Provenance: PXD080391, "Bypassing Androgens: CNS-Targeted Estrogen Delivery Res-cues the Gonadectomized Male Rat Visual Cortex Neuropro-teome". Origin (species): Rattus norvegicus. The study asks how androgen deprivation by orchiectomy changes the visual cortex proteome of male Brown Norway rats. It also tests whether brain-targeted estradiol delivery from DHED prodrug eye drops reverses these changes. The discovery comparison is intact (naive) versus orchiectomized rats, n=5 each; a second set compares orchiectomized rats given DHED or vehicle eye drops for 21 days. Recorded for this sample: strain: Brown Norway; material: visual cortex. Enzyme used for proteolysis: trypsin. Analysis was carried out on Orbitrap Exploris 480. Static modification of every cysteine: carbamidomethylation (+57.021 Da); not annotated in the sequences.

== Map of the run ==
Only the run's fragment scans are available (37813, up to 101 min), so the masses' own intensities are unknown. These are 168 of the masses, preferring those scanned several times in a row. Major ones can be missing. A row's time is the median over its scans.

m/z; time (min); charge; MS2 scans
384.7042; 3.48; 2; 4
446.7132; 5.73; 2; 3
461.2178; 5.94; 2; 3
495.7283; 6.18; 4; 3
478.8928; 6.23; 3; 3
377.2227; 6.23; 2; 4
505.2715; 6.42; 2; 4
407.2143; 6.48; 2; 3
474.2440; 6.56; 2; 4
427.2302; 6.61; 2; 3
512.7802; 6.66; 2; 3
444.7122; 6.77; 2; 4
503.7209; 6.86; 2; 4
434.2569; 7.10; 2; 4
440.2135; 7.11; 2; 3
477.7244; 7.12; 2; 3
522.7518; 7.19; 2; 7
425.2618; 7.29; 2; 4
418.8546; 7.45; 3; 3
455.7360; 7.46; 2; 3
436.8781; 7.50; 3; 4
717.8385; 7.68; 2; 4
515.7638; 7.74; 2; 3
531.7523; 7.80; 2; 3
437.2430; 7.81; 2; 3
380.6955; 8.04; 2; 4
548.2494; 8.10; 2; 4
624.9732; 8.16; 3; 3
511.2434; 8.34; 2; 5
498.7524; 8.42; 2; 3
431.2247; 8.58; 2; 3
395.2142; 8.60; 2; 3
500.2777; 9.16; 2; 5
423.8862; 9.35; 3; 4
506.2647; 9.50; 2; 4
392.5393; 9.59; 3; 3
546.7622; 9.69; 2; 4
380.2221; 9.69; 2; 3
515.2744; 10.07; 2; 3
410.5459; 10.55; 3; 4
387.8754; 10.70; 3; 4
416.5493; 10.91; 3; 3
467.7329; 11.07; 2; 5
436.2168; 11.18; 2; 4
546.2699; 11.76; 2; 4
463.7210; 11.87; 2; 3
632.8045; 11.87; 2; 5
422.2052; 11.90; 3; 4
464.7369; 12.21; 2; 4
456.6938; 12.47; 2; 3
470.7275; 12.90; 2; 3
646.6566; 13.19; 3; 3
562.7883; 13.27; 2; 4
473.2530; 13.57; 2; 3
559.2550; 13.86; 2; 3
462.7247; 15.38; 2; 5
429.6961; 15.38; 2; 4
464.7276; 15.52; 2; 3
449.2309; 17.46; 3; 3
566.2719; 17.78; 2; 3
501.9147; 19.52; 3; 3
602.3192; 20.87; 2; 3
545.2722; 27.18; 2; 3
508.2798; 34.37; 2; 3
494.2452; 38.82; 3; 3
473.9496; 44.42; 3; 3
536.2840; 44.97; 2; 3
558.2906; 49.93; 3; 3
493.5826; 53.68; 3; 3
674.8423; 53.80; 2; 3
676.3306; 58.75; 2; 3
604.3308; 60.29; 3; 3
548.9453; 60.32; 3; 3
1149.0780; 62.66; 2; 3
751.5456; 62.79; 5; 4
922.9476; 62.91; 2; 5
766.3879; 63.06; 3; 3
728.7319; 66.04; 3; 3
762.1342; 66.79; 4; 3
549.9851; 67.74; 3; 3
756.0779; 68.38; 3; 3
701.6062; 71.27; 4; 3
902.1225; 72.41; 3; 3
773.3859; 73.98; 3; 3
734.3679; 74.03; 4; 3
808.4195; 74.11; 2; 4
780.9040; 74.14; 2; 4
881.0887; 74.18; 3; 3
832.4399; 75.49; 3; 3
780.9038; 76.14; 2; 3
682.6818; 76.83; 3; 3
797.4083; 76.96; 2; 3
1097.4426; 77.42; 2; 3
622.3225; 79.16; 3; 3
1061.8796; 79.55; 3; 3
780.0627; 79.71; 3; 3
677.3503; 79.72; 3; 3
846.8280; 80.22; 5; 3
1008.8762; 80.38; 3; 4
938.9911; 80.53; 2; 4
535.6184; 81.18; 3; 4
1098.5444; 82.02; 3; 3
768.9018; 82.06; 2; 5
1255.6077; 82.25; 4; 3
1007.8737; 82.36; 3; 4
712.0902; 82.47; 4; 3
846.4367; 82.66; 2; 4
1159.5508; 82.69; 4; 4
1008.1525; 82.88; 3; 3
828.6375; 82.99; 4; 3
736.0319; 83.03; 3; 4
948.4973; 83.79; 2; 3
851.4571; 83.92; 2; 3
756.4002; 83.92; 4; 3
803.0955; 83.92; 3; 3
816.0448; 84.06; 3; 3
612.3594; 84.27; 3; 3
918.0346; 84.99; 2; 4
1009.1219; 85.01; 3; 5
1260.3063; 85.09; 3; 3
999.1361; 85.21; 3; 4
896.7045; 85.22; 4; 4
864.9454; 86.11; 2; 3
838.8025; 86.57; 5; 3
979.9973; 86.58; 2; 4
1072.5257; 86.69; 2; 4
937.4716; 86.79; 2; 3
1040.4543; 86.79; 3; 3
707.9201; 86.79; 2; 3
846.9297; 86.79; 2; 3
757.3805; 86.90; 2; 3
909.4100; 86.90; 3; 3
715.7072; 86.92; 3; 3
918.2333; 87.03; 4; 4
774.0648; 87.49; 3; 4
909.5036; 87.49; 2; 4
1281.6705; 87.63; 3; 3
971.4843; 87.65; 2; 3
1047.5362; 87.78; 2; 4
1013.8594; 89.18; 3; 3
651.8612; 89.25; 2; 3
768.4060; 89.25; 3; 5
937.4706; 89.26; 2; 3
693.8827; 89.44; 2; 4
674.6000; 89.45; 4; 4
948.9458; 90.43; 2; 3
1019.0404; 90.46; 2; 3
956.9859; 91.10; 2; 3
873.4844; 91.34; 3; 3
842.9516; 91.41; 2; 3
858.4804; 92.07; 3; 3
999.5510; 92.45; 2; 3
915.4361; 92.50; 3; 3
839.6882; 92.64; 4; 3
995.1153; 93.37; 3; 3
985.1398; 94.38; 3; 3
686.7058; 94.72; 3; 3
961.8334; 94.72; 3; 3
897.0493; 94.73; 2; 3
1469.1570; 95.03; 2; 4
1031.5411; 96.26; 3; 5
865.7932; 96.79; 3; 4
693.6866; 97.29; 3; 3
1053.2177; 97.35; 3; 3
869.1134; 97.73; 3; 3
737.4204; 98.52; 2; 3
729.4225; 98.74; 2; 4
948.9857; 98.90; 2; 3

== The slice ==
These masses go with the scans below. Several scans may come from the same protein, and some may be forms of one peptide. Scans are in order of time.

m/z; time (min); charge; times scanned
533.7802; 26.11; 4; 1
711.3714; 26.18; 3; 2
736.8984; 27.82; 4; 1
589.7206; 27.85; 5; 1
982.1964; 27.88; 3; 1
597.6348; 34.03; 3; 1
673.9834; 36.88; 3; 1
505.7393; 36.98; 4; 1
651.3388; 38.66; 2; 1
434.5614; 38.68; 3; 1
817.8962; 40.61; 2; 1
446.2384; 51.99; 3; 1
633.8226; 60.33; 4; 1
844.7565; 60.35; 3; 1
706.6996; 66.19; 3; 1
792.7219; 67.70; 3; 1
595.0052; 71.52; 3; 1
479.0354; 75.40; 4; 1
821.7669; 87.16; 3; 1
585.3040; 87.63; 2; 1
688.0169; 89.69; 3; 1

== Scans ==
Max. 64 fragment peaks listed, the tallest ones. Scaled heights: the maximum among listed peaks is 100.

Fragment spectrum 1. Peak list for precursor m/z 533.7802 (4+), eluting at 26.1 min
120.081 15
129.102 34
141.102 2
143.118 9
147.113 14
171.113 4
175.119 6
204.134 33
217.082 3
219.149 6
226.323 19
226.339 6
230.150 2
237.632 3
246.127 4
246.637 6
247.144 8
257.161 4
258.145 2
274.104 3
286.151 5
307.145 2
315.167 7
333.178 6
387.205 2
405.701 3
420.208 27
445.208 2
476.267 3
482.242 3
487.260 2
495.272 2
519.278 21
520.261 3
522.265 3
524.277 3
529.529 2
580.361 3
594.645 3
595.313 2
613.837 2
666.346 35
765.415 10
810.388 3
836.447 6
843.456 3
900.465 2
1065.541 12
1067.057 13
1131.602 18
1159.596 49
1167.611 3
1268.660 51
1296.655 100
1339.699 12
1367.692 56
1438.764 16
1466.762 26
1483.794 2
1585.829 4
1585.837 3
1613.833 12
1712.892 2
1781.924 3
Identified fragments: 120.081 [immonium F], 129.102 [y1-18], 143.118 [int AV-28], 147.113 [y1], 171.113 [int AV], 204.134 [y2], 217.082 [int SE], 219.149 [int VF-28], 247.144 [int VF], 274.104 [int SEG], 286.151 [b2], 315.167 [y3-18], 333.178 [y3], 387.205 [b10^3], 420.208 [y4], 476.267 [y13^3], 482.242 [b8^2], 487.260 [y9^2], 495.272 [y14^3], 519.278 [y5], 520.261 [b4], 529.529 [p-17^4], 666.346 [y6], 765.415 [y7], 836.447 [y8], 900.465 [b16^2], 1131.602 [a10], 1159.596 [b10], 1268.660 [a11], 1296.655 [b11], 1339.699 [a12], 1367.692 [b12], 1438.764 [a13], 1466.762 [b13], 1483.794 [y14], 1585.837 [a14], 1613.833 [b14], 1712.892 [b15], 1781.924 [b16-18]
Top candidate: ERPHEGTRPVHAVFVSEGK (99%)
Source protein: Coronin-1A (Coro1a, Q91ZN1)

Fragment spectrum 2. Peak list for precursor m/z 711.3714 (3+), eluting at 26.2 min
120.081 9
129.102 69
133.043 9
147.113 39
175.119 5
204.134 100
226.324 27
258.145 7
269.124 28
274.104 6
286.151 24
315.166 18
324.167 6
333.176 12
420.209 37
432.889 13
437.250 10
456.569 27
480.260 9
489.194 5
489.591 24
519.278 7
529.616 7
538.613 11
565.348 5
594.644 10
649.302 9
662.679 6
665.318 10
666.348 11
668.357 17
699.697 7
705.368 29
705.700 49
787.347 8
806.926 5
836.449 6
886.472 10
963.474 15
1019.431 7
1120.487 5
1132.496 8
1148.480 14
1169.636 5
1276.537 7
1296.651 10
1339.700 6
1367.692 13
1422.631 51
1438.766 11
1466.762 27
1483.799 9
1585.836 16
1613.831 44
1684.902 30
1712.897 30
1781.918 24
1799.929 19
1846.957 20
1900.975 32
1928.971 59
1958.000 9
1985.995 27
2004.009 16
Same neutral mass as scan 1, in a different charge state and at about the same time. The peaks in common include that scan's y1, y2, y3, y4, y5, y6, y8 and y14.
Identified fragments: 120.081 [immonium F], 129.102 [y1-18], 147.113 [y1], 204.134 [y2], 269.124 [b2-17], 274.104 [int SEG], 286.151 [b2], 315.166 [y3-18], 333.176 [y3], 420.209 [y4], 519.278 [y5], 649.302 [b5], 666.348 [y6], 668.357 [y18^3], 705.368 [p-18^3], 705.700 [p-17^3], 806.926 [y15^2], 836.449 [y8], 963.474 [b8], 1169.636 [y11], 1296.651 [b11], 1339.700 [a12], 1367.692 [b12], 1438.766 [a13], 1466.762 [b13], 1483.799 [y14], 1585.836 [a14], 1613.831 [b14], 1684.902 [a15], 1712.897 [b15], 1781.918 [b16-18], 1799.929 [b16], 1846.957 [y17], 1900.975 [a17], 1928.971 [b17], 1958.000 [a18], 1985.995 [b18]
Top candidate: ERPHEGTRPVHAVFVSEGK (99%)
Source protein: Coronin-1A (Coro1a, Q91ZN1)

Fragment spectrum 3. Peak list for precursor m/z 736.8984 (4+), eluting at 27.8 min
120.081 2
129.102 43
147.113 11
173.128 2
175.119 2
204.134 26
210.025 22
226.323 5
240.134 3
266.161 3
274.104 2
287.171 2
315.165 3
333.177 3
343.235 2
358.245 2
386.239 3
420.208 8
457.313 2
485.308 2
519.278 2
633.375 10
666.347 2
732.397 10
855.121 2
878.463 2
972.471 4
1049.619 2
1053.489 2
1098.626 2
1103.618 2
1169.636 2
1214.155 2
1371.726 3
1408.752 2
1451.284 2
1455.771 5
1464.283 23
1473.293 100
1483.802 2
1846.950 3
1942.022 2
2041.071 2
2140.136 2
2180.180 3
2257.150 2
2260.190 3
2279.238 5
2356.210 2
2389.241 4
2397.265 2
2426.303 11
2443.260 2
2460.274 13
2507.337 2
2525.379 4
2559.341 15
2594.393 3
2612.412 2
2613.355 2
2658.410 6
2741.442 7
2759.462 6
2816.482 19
Against scan 2, the neutral mass is about 812.47 Da heavier. Shared peaks include that scan's y2, y3, y4, y5, y6, y11, y14 and y17. Shifted by that mass: scan 2's b2 to 1098.626 (b10 here), b12 to 2180.180 (b20 here), b13 to 2279.238 (b21 here), b14 to 2426.303 (b22 here), b15 to 2525.379 (b23 here).
Identified fragments: 120.081 [immonium F], 129.102 [y1-18], 147.113 [y1], 204.134 [y2], 274.104 [int SEG], 287.171 [b3], 315.165 [y3-18], 333.177 [y3], 358.245 [a4], 386.239 [b4], 420.208 [y4], 457.313 [a5], 485.308 [b5], 519.278 [y5], 666.347 [y6], 732.397 [p-18^4], 1098.626 [b10], 1169.636 [y11], 1371.726 [y25-17^2], 1408.752 [y26^2], 1483.802 [y14], 1846.950 [y17], 2180.180 [b20], 2260.190 [y20], 2279.238 [b21], 2389.241 [y21], 2426.303 [b22], 2443.260 [y22-17], 2460.274 [y22], 2525.379 [b23], 2559.341 [y23], 2594.393 [b24-18], 2612.412 [b24], 2658.410 [y24], 2741.442 [b25], 2759.462 [y25], 2816.482 [y26]
Top candidate: KGTVVAEKERPHEGTRPVHAVFVSEGK (99%)
Source protein: Coronin-1A (Coro1a, Q91ZN1)

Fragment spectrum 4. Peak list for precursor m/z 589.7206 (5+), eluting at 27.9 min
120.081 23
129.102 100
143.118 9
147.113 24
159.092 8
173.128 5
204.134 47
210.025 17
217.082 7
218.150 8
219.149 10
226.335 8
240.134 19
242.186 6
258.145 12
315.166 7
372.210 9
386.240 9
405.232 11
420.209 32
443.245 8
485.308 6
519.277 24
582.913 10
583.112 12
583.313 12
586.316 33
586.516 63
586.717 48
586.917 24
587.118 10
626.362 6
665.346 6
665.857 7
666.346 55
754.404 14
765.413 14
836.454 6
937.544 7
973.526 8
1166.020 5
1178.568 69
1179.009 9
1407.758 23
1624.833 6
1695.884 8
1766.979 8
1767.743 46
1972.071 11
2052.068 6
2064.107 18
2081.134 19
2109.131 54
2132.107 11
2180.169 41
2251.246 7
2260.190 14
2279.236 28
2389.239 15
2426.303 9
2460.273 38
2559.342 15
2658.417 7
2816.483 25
The same neutral mass as scan 3, at another charge and at about the same time. The peaks in common include scan 3's y5, y6, y20, y21, y22, y23, y24 and y26.
Identified fragments: 120.081 [immonium F], 129.102 [y1-18], 147.113 [y1], 204.134 [y2], 217.082 [int SE], 240.134 [int EK-18], 258.145 [int EK], 315.166 [y3-18], 386.240 [b4], 420.209 [y4], 485.308 [b5], 519.277 [y5], 586.316 [p-17^5], 586.516 [p-17^5+i], 586.717 [p-17^5+2i], 586.917 [p-17^5+3i], 666.346 [y6], 765.413 [y7], 836.454 [y8], 1972.071 [b18], 2081.134 [a19], 2109.131 [b19], 2132.107 [y19], 2180.169 [b20], 2251.246 [a21], 2260.190 [y20], 2279.236 [b21], 2389.239 [y21], 2426.303 [b22], 2460.273 [y22], 2559.342 [y23], 2658.417 [y24], 2816.483 [y26]
Top candidate: KGTVVAEKERPHEGTRPVHAVFVSEGK (99%)
Source protein: Coronin-1A (Coro1a, Q91ZN1)

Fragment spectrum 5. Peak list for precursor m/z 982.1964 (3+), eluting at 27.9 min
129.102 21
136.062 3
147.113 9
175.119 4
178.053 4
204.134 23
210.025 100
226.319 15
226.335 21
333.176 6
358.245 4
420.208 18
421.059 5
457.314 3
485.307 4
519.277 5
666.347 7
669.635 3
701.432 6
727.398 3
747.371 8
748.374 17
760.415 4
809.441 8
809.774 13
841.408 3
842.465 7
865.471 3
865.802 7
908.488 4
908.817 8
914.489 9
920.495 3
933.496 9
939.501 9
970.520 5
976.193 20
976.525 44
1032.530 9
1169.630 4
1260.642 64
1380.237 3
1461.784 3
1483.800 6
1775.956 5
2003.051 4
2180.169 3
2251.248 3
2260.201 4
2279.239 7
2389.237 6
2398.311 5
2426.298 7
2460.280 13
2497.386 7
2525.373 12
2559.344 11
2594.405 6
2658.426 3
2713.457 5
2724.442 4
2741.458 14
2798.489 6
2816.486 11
The same neutral mass as scan 4, at another charge and at about the same time. The peaks in common include scan 4's y5, y6, y20, y21, y22, y23, y24 and y26.
Identified fragments: 129.102 [y1-18], 147.113 [y1], 204.134 [y2], 333.176 [y3], 420.208 [y4], 457.314 [a5], 485.307 [b5], 519.277 [y5], 666.347 [y6], 920.495 [y25^3], 939.501 [y26^3], 976.193 [p-18^3], 976.525 [p-17^3], 1169.630 [y11], 1380.237 [y25^2], 1461.784 [b13], 1483.800 [y14], 1775.956 [b16], 2003.051 [y18], 2180.169 [b20], 2251.248 [a21], 2260.201 [y20], 2279.239 [b21], 2389.237 [y21], 2398.311 [a22], 2426.298 [b22], 2460.280 [y22], 2497.386 [a23], 2525.373 [b23], 2559.344 [y23], 2594.405 [b24-18], 2658.426 [y24], 2713.457 [a25], 2724.442 [b25-17], 2741.458 [b25], 2798.489 [b26], 2816.486 [y26]
Top candidate: KGTVVAEKERPHEGTRPVHAVFVSEGK (99%)
Source protein: Coronin-1A (Coro1a, Q91ZN1)

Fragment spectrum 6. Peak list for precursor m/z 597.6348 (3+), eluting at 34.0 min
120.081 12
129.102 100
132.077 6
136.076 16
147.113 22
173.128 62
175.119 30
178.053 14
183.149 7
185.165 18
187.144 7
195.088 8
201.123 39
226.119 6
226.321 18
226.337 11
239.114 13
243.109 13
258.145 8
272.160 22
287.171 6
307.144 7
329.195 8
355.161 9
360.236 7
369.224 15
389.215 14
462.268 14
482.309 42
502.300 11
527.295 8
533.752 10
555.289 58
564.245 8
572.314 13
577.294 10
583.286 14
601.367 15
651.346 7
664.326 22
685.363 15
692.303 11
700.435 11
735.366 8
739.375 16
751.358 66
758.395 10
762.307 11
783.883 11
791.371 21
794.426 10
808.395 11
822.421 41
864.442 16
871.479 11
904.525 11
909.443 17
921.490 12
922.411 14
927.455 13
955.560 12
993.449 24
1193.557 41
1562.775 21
Identified fragments: 175.119 [y1], 329.195 [b3], 462.268 [y4], 527.295 [a5], 555.289 [b5], 577.294 [y5], 664.326 [y6], 739.375 [b7], 751.358 [y7], 808.395 [b8-18], 864.442 [y8], 909.443 [b9-18], 927.455 [b9]
Top candidate: RATPEPSSTLSSDTVSR (99%)
Source protein: Coronin-1A (Coro1a, Q91ZN1)
Likely also present: SLAMVQQECK/2 at m/z 597.29, with 147.113 [y1], 201.123 [b2], 272.160 [b3], 307.144 [y2], 564.245 [y4], 692.303 [y5], 791.371 [y6], 922.411 [y7], 993.449 [y8]

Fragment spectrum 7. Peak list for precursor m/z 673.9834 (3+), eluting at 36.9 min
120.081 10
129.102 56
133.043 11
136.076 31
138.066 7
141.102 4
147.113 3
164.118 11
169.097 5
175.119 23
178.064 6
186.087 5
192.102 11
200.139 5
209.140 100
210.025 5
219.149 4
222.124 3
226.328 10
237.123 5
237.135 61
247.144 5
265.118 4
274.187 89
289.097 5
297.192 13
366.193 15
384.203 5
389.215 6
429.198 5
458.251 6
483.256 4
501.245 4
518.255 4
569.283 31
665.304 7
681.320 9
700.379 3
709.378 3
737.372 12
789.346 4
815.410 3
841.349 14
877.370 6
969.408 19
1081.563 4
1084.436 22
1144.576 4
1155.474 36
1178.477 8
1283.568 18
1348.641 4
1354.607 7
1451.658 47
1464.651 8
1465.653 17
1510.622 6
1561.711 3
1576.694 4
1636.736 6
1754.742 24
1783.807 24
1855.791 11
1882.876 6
Identified fragments: 120.081 [immonium F], 133.043 [immonium C(cam)], 136.076 [immonium Y], 141.102 [int PA-28], 169.097 [int PA], 175.119 [y1], 186.087 [int GQ], 200.139 [int AK], 209.140 [a2], 219.149 [int VF-28], 237.135 [b2], 247.144 [int VF], 274.187 [y2], 289.097 [int QC], 297.192 [int PAK], 366.193 [b3-18], 384.203 [b3], 389.215 [y3], 483.256 [int PAKAD], 518.255 [y4], 569.283 [b5], 681.320 [y5], 709.378 [a7], 737.372 [b7], 841.349 [y6], 969.408 [y7], 1084.436 [y8], 1155.474 [y9], 1283.568 [y10], 1354.607 [y11], 1451.658 [y12], 1561.711 [y13-18], 1636.736 [y14], 1783.807 [y15], 1882.876 [y16]
Top candidate: HVFGQPAKADQCYEDVR (99%)
Source protein: Coronin-1A (Coro1a, Q91ZN1)

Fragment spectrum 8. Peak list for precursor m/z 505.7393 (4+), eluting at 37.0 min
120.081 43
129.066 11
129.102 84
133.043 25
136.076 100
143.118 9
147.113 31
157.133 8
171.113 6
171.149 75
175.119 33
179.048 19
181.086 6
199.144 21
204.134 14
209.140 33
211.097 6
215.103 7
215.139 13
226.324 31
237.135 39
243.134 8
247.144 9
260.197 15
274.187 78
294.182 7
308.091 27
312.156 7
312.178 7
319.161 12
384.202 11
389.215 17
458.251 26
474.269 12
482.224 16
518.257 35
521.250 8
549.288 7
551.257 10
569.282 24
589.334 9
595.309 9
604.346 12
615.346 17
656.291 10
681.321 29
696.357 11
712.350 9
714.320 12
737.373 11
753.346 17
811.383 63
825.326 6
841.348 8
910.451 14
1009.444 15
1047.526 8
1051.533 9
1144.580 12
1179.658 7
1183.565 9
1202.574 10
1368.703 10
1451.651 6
The same neutral mass as scan 7, at another charge and at about the same time. Shared peaks include scan 7's b7, y1, y2, y3, y4, y5, y6 and y12.
Identified fragments: 120.081 [immonium F], 133.043 [immonium C(cam)], 136.076 [immonium Y], 175.119 [y1], 209.140 [a2], 237.135 [b2], 274.187 [y2], 384.202 [b3], 389.215 [y3], 518.257 [y4], 569.282 [b5], 681.321 [y5], 737.373 [b7], 841.348 [y6], 1051.533 [b10], 1451.651 [y12]
Top candidate: HVFGQPAKADQCYEDVR (99%)
Source protein: Coronin-1A (Coro1a, Q91ZN1)
Likely also present: VVDTLYDGK/2 at m/z 505.26, with 147.113 [y1], 199.144 [b2], 204.134 [y2], 319.161 [y3], 482.224 [y4], 595.309 [y5], 696.357 [y6], 811.383 [y7], 910.451 [y8]

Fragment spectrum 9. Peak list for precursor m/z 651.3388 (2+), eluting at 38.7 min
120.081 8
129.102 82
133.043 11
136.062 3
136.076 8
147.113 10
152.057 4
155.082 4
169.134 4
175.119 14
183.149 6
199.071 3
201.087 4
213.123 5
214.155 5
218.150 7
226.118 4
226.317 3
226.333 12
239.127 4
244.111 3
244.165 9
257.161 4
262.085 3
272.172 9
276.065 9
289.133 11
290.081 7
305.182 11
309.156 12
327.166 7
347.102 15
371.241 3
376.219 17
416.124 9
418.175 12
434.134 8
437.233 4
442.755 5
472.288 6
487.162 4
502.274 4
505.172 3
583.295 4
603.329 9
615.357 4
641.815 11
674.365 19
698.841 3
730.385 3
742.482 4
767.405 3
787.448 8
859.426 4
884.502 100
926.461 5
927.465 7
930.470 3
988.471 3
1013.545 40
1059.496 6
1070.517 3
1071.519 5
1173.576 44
Identified fragments: 133.043 [immonium C(cam)], 175.119 [y1], 262.085 [int CE-28], 272.172 [y2], 289.133 [b2], 290.081 [int CE], 371.241 [y3], 418.175 [b3], 442.755 [y8^2], 472.288 [y4], 603.329 [y5], 674.365 [y6], 787.448 [y7], 884.502 [y8], 1013.545 [y9], 1173.576 [y10]
Top candidate: KCEPIAMTVPR (99%)
Source protein: Coronin-1A (Coro1a, Q91ZN1)

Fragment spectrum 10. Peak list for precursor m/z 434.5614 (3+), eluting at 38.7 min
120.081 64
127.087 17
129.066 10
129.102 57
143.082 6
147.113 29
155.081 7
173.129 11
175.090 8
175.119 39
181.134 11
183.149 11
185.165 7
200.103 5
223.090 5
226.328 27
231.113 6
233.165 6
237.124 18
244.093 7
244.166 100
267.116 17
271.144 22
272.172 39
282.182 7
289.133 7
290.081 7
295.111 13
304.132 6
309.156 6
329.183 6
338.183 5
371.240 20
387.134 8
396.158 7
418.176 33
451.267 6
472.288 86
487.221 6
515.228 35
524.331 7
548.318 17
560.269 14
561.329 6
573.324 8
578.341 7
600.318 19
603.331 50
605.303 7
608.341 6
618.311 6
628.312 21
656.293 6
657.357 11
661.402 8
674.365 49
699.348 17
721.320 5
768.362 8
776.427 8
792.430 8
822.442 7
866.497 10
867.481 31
Same neutral mass as scan 9, at another charge and at about the same time. The peaks in common include that scan's b2, b3, y1, y2, y3, y4, y5 and y6.
Identified fragments: 175.119 [y1], 272.172 [y2], 282.182 [int PIA], 289.133 [b2], 304.132 [int AMT], 371.240 [y3], 387.134 [int CEP], 418.176 [b3], 472.288 [y4], 515.228 [b4], 600.318 [a5], 603.331 [y5], 628.312 [b5], 674.365 [y6], 699.348 [b6], 866.497 [y8-18], 867.481 [y8-17]
Top candidate: KCEPIAMTVPR (99%)
Source protein: Coronin-1A (Coro1a, Q91ZN1)
Likely also present: AGAAEKDLPLYR/3 at m/z 435.24, with 129.066 [b2], 200.103 [b3], 338.183 [y2], 451.267 [y3], 548.318 [y4], 661.402 [y5], 776.427 [y6]

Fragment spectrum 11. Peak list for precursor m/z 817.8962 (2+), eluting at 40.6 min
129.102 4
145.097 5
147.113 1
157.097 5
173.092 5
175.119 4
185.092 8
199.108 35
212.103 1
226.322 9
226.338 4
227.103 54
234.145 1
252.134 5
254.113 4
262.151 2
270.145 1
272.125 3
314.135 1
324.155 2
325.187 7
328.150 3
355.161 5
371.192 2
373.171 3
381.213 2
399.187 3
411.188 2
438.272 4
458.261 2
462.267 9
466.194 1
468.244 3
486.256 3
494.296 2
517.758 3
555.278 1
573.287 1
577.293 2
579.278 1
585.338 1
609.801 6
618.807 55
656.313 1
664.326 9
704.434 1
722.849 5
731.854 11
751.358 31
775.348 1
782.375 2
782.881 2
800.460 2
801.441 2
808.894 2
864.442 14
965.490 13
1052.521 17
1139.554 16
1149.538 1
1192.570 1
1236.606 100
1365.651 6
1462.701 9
Relative to scan 6, this peptide measures about 156.10 Da lighter. The peaks in common include that scan's y1, y4, y5, y6, y7 and y8. Shifted by that mass: scan 6's b3 to 173.092 (b2 here), b5 to 399.187 (b4 here).
Identified fragments: 145.097 [a2], 157.097 [int PS-28], 173.092 [b2], 175.119 [y1], 185.092 [int PS], 199.108 [int TP], 227.103 [int PE], 252.134 [b3-18], 254.113 [int PSS-18], 262.151 [y2], 270.145 [b3], 272.125 [int PSS], 314.135 [int EPS], 324.155 [int PEP], 328.150 [int TPE], 371.192 [a4], 373.171 [int PSST], 399.187 [b4], 411.188 [int PEPS], 462.267 [y4], 486.256 [int PSSTL], 517.758 [y10-18^2], 573.287 [int PSSTLS], 577.293 [y5], 609.801 [y12-18^2], 618.807 [y12^2], 664.326 [y6], 722.849 [y14-18^2], 731.854 [y14^2], 751.358 [y7], 782.375 [y15^2], 782.881 [y15^2+i], 808.894 [p-18^2], 864.442 [y8], 965.490 [y9], 1052.521 [y10], 1139.554 [y11], 1236.606 [y12], 1365.651 [y13], 1462.701 [y14]
Top candidate: ATPEPSSTLSSDTVSR (99%)
Source protein: Coronin-1A (Coro1a, Q91ZN1)

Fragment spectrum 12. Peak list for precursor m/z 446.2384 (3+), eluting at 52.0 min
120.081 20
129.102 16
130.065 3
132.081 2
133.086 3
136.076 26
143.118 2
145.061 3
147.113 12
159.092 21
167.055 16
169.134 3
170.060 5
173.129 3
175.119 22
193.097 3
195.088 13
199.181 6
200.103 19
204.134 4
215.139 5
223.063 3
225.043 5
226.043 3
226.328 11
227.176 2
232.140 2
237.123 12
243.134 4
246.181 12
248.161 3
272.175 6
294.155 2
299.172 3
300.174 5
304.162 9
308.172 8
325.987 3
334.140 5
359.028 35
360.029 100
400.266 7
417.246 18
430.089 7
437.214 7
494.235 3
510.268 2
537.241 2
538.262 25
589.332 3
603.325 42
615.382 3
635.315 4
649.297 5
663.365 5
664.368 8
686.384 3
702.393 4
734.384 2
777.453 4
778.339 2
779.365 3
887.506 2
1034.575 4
Identified fragments: 159.092 [immonium W], 175.119 [y1], 195.088 [b2], 304.162 [y2], 308.172 [b3], 417.246 [y3], 437.214 [b4], 510.268 [a5], 538.262 [b5], 603.325 [y4], 635.315 [b6], 702.393 [y5], 734.384 [b7]
Top candidate: GHLETPVWIER (99%)
Source protein: Glucosidase II alpha subunit (Ganab, D3ZAN3)

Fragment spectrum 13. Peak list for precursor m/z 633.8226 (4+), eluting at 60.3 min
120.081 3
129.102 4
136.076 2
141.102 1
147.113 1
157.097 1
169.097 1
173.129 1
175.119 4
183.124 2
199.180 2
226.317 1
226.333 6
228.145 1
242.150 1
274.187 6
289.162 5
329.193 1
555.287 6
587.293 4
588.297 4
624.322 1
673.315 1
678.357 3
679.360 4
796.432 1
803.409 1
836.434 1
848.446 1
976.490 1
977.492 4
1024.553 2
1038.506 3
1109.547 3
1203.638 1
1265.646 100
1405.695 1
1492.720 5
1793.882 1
Compared with scan 6, the neutral mass is about 741.38 Da heavier. Shared peaks include that scan's b3, b5 and y1. Moved by the same mass: that scan's y4 to 1203.638 (y10 here), y6 to 1405.695 (y12 here), y7 to 1492.720 (y13 here).
Identified fragments: 175.119 [y1], 228.145 [b2], 274.187 [y2], 329.193 [b3], 555.287 [b5], 803.409 [y14^2], 1109.547 [b11-18], 1203.638 [y10], 1405.695 [y12], 1492.720 [y13], 1793.882 [y16]
Top candidate: RATPEPSSTLSSDTVSRLEEDVR (90%)
Source protein: Coronin-1A (Coro1a, Q91ZN1)

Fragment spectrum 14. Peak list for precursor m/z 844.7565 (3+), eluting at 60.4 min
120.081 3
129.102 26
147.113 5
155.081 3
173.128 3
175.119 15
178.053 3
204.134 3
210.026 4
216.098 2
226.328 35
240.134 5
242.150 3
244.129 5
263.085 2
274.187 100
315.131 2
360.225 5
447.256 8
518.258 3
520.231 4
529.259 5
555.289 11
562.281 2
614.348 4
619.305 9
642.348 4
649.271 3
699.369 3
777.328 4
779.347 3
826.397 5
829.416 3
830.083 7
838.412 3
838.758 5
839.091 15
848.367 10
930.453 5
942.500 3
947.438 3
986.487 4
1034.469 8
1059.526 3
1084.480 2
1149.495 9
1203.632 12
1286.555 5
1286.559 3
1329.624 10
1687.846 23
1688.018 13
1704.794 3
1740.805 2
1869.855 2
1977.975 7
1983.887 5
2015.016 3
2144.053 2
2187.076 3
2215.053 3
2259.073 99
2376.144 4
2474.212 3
The same neutral mass as scan 13, at another charge and at about the same time. Shared peaks include that scan's b5, y1, y2 and y10.
Identified fragments: 175.119 [y1], 274.187 [y2], 518.258 [y4], 555.289 [b5], 826.397 [b8], 838.758 [p-18^3], 839.091 [p-18^3+i], 986.487 [y8-17], 1203.632 [y10], 1329.624 [b13], 1977.975 [y18], 2015.016 [b19], 2144.053 [b20], 2259.073 [b21], 2376.144 [y22]
Top candidate: RATPEPSSTLSSDTVSRLEEDVR (90%)
Source protein: Coronin-1A (Coro1a, Q91ZN1)

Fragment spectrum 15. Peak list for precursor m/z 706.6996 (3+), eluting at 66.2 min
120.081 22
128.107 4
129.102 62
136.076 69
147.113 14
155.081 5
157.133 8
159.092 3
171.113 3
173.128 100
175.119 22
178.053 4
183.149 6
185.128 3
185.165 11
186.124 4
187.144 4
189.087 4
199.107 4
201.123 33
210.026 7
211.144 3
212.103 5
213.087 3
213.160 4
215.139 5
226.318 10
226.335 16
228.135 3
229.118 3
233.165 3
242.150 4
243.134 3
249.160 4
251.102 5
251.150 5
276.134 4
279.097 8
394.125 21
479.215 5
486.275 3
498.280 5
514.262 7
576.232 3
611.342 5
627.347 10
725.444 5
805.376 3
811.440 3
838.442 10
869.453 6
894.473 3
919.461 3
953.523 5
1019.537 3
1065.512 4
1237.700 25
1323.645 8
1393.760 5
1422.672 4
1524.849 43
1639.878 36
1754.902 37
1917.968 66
Identified fragments: 136.076 [immonium Y], 155.081 [int PG], 171.113 [int GL], 173.128 [a2], 175.119 [y1], 183.149 [int PL-28], 189.087 [int ST], 199.107 [int TP], 201.123 [b2], 211.144 [int PL], 228.135 [int GLG], 229.118 [int DI], 251.102 [int YD-28], 279.097 [int YD], 394.125 [int YDD], 479.215 [b4], 498.280 [y4-17], 576.232 [b5-18], 725.444 [y6], 811.440 [y16-18^2], 953.523 [y9-17], 1237.700 [y12], 1393.760 [y14-18], 1524.849 [y15], 1639.878 [y16], 1754.902 [y17], 1917.968 [y18]
Top candidate: SIYDDISSPGLGSTPLPSRR (90%)
Source protein: Nucleoporin NUP35 (Nup35, Q68FY1)

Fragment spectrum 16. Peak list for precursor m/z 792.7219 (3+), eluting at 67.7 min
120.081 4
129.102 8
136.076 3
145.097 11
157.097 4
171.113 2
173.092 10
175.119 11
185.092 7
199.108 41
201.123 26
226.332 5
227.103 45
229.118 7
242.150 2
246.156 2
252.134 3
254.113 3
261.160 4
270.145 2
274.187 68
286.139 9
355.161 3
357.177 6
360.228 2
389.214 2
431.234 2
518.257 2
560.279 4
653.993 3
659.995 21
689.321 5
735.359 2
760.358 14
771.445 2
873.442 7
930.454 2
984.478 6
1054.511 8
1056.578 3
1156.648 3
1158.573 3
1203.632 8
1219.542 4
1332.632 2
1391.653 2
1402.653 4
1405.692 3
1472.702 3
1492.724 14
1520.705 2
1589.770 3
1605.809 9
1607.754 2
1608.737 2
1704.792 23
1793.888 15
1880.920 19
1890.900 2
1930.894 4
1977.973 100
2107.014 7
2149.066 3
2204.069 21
Relative to scan 14, the neutral mass is about 156.10 Da lighter. Recurring here: that scan's y1, y2, y4, y10 and y18.
Identified fragments: 145.097 [a2], 157.097 [int PS-28], 171.113 [int TP-28], 173.092 [b2], 175.119 [y1], 185.092 [int PS], 199.108 [int TP], 201.123 [int LS], 227.103 [int PE], 242.150 [a3], 252.134 [b3-18], 270.145 [b3], 274.187 [y2], 389.214 [y3], 518.257 [y4], 735.359 [y20^3], 1203.632 [y10], 1405.692 [y12], 1492.724 [y13], 1605.809 [y14], 1793.888 [y16], 1880.920 [y17], 1977.973 [y18], 2107.014 [y19], 2204.069 [y20]
Top candidate: ATPEPSSTLSSDTVSRLEEDVR (99%)
Source protein: Coronin-1A (Coro1a, Q91ZN1)

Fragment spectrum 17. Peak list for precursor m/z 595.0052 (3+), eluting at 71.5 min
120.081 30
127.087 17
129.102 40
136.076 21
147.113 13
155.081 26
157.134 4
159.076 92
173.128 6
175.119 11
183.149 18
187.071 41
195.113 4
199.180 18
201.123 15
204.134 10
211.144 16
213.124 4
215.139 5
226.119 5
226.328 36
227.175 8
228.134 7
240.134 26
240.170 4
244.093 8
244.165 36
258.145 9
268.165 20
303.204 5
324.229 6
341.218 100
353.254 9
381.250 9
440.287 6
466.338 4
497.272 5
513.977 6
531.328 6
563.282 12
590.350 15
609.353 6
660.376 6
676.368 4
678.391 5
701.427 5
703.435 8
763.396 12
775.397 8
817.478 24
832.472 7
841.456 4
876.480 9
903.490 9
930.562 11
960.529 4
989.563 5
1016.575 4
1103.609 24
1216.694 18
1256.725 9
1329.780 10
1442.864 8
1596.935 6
Identified fragments: 127.087 [int GP-28], 129.102 [y1-18], 136.076 [immonium Y], 147.113 [y1], 155.081 [int GP], 159.076 [a2], 173.128 [int IS-28], 183.149 [int PL-28], 187.071 [b2], 195.113 [int PP], 199.180 [int LL-28], 201.123 [int IS], 211.144 [int PL], 226.119 [int AGP], 227.175 [int LL], 244.093 [b3], 244.165 [y2], 268.165 [int GPL], 324.229 [int PLL], 341.218 [y3], 381.250 [int GPLL], 440.287 [y4], 513.977 [y14^3], 660.376 [y6], 775.397 [y7], 903.490 [y8], 1016.575 [y9], 1103.609 [y10], 1216.694 [y11], 1329.780 [y12], 1442.864 [y13], 1596.935 [y15]
Top candidate: DAGPLLISLKDGYVPPK (99%)
Source protein: Coronin-1A (Coro1a, Q91ZN1)

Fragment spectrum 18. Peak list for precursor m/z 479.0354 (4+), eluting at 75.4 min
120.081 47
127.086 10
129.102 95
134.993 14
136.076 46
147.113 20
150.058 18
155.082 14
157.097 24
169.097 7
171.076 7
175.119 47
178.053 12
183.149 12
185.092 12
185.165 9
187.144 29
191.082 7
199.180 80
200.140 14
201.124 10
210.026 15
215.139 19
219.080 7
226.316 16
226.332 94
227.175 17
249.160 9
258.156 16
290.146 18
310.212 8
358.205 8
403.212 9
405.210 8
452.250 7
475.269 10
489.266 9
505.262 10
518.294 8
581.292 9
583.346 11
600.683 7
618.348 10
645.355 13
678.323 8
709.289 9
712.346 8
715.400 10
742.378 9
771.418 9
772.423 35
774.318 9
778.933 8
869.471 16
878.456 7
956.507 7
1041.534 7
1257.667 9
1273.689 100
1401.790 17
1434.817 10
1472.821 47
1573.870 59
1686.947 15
Identified fragments: 120.081 [immonium F], 175.119 [y1], 199.180 [a2], 227.175 [b2], 290.146 [y2], 600.683 [y15^3], 645.355 [y5], 742.378 [y6-18], 1273.689 [y10], 1401.790 [y11], 1472.821 [y12], 1573.870 [y13], 1686.947 [y14]
Top candidate: IILTAKPFRLDLLEDR (99%)
Source protein: Glucosidase II alpha subunit (Ganab, D3ZAN3)

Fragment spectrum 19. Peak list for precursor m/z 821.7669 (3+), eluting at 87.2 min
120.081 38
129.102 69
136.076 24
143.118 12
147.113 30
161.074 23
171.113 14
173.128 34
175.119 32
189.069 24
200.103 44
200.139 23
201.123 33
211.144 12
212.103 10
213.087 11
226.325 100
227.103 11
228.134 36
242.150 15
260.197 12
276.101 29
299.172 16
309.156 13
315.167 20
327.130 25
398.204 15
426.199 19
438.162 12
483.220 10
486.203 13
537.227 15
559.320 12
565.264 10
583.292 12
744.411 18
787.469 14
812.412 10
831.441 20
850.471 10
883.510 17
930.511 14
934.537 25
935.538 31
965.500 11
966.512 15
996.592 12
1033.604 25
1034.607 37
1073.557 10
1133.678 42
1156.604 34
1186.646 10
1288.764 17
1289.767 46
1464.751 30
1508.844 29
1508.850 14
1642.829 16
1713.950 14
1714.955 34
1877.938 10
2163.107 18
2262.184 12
Identified fragments: 143.118 [a2], 171.113 [b2], 175.119 [y1], 242.150 [b3], 744.411 [y6], 831.441 [y7], 850.471 [b9-17], 930.511 [y8], 1156.604 [y10], 1464.751 [y13]
Top candidate: AVASLNTPLMPPNPEVSPMEVIR via the M+1 peak (85%)
Source protein: Bifunctional epoxide hydrolase 2 (Ephx2, P80299)

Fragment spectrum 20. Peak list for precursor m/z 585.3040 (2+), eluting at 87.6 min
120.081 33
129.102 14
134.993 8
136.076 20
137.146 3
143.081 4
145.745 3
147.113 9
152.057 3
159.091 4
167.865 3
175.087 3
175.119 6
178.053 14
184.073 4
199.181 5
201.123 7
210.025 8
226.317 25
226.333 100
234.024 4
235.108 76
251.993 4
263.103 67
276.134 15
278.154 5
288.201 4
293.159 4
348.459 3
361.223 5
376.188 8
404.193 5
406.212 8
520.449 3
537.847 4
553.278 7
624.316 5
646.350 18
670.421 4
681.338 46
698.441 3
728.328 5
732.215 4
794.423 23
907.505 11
Identified fragments: 120.081 [immonium F], 129.102 [y1-18], 147.113 [y1], 235.108 [a2], 263.103 [b2], 276.134 [int FQ], 278.154 [y2], 376.188 [b3], 404.193 [int GAFQ], 406.212 [y3], 553.278 [y4], 624.316 [y5], 681.338 [y6], 794.423 [y7], 907.505 [y8]
Top candidate: DFLLGAFQMK (99%)
Source protein: Bifunctional epoxide hydrolase 2 (Ephx2, P80299)

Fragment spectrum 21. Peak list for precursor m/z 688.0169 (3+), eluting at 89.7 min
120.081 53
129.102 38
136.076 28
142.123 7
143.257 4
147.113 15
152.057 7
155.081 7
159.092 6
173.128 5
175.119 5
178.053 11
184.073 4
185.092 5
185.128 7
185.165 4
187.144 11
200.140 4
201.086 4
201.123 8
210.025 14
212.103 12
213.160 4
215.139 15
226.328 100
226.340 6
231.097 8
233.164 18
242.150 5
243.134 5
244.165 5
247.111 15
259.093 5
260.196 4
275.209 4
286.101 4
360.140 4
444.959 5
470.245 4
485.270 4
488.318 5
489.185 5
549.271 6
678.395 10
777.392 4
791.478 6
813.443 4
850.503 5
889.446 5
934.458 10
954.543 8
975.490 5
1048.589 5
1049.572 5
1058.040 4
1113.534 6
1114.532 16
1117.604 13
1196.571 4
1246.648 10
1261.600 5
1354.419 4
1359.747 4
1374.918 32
Identified fragments: 120.081 [immonium F], 129.102 [y1-18], 136.076 [immonium Y], 147.113 [y1], 187.144 [a2], 215.139 [b2], 275.209 [y2], 360.140 [int TEE], 489.185 [int TEEE], 678.395 [y5], 791.478 [y6], 954.543 [y7], 1117.604 [y8], 1246.648 [y9]
Top candidate: ITTEEEIEYYIQQFKK (99%)
Source protein: Bifunctional epoxide hydrolase 2 (Ephx2, P80299)

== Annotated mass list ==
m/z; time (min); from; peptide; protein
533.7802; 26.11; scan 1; ERPHEGTRPVHAVFVSEGK; Coro1a
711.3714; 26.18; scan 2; ERPHEGTRPVHAVFVSEGK; Coro1a
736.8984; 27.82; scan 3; KGTVVAEKERPHEGTRPVHAVFVSEGK; Coro1a
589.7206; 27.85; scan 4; KGTVVAEKERPHEGTRPVHAVFVSEGK; Coro1a
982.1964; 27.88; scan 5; KGTVVAEKERPHEGTRPVHAVFVSEGK; Coro1a
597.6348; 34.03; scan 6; RATPEPSSTLSSDTVSR; Coro1a
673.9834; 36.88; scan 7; HVFGQPAKADQCYEDVR; Coro1a
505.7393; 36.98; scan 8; HVFGQPAKADQCYEDVR; Coro1a
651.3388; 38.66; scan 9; KCEPIAMTVPR; Coro1a
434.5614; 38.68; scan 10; KCEPIAMTVPR; Coro1a
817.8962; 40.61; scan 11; ATPEPSSTLSSDTVSR; Coro1a
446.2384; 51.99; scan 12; GHLETPVWIER; Ganab
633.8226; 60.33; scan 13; RATPEPSSTLSSDTVSRLEEDVR; Coro1a
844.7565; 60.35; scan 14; RATPEPSSTLSSDTVSRLEEDVR; Coro1a
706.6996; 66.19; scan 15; SIYDDISSPGLGSTPLPSRR; Nup35
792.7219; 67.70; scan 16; ATPEPSSTLSSDTVSRLEEDVR; Coro1a
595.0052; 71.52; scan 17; DAGPLLISLKDGYVPPK; Coro1a
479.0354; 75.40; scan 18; IILTAKPFRLDLLEDR; Ganab
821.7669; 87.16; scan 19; AVASLNTPLMPPNPEVSPMEVIR via the M+1 peak; Ephx2
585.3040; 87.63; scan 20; DFLLGAFQMK; Ephx2
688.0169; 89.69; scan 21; ITTEEEIEYYIQQFKK; Ephx2

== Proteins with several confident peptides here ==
- Scans 1, 2, 3, 4, 5, 6, 7, 8, 9, 10, 11, 13, 14, 16 and 17: 9 peptides of Coronin-1A (Coro1a, Q91ZN1). These scans cover residues 13-29, 207-233, 344-354, 384-400 and 416-438 of its 461 residues.
- Scans 12 and 18: 2 peptides of Glucosidase II alpha subunit (Ganab, D3ZAN3). These scans cover residues 149-164 and 903-913 of its 966 residues.
- Scans 19, 20 and 21: 3 peptides of Bifunctional epoxide hydrolase 2 (Ephx2, P80299). These scans cover residues 35-44, 352-374 and 440-455 of its 554 residues.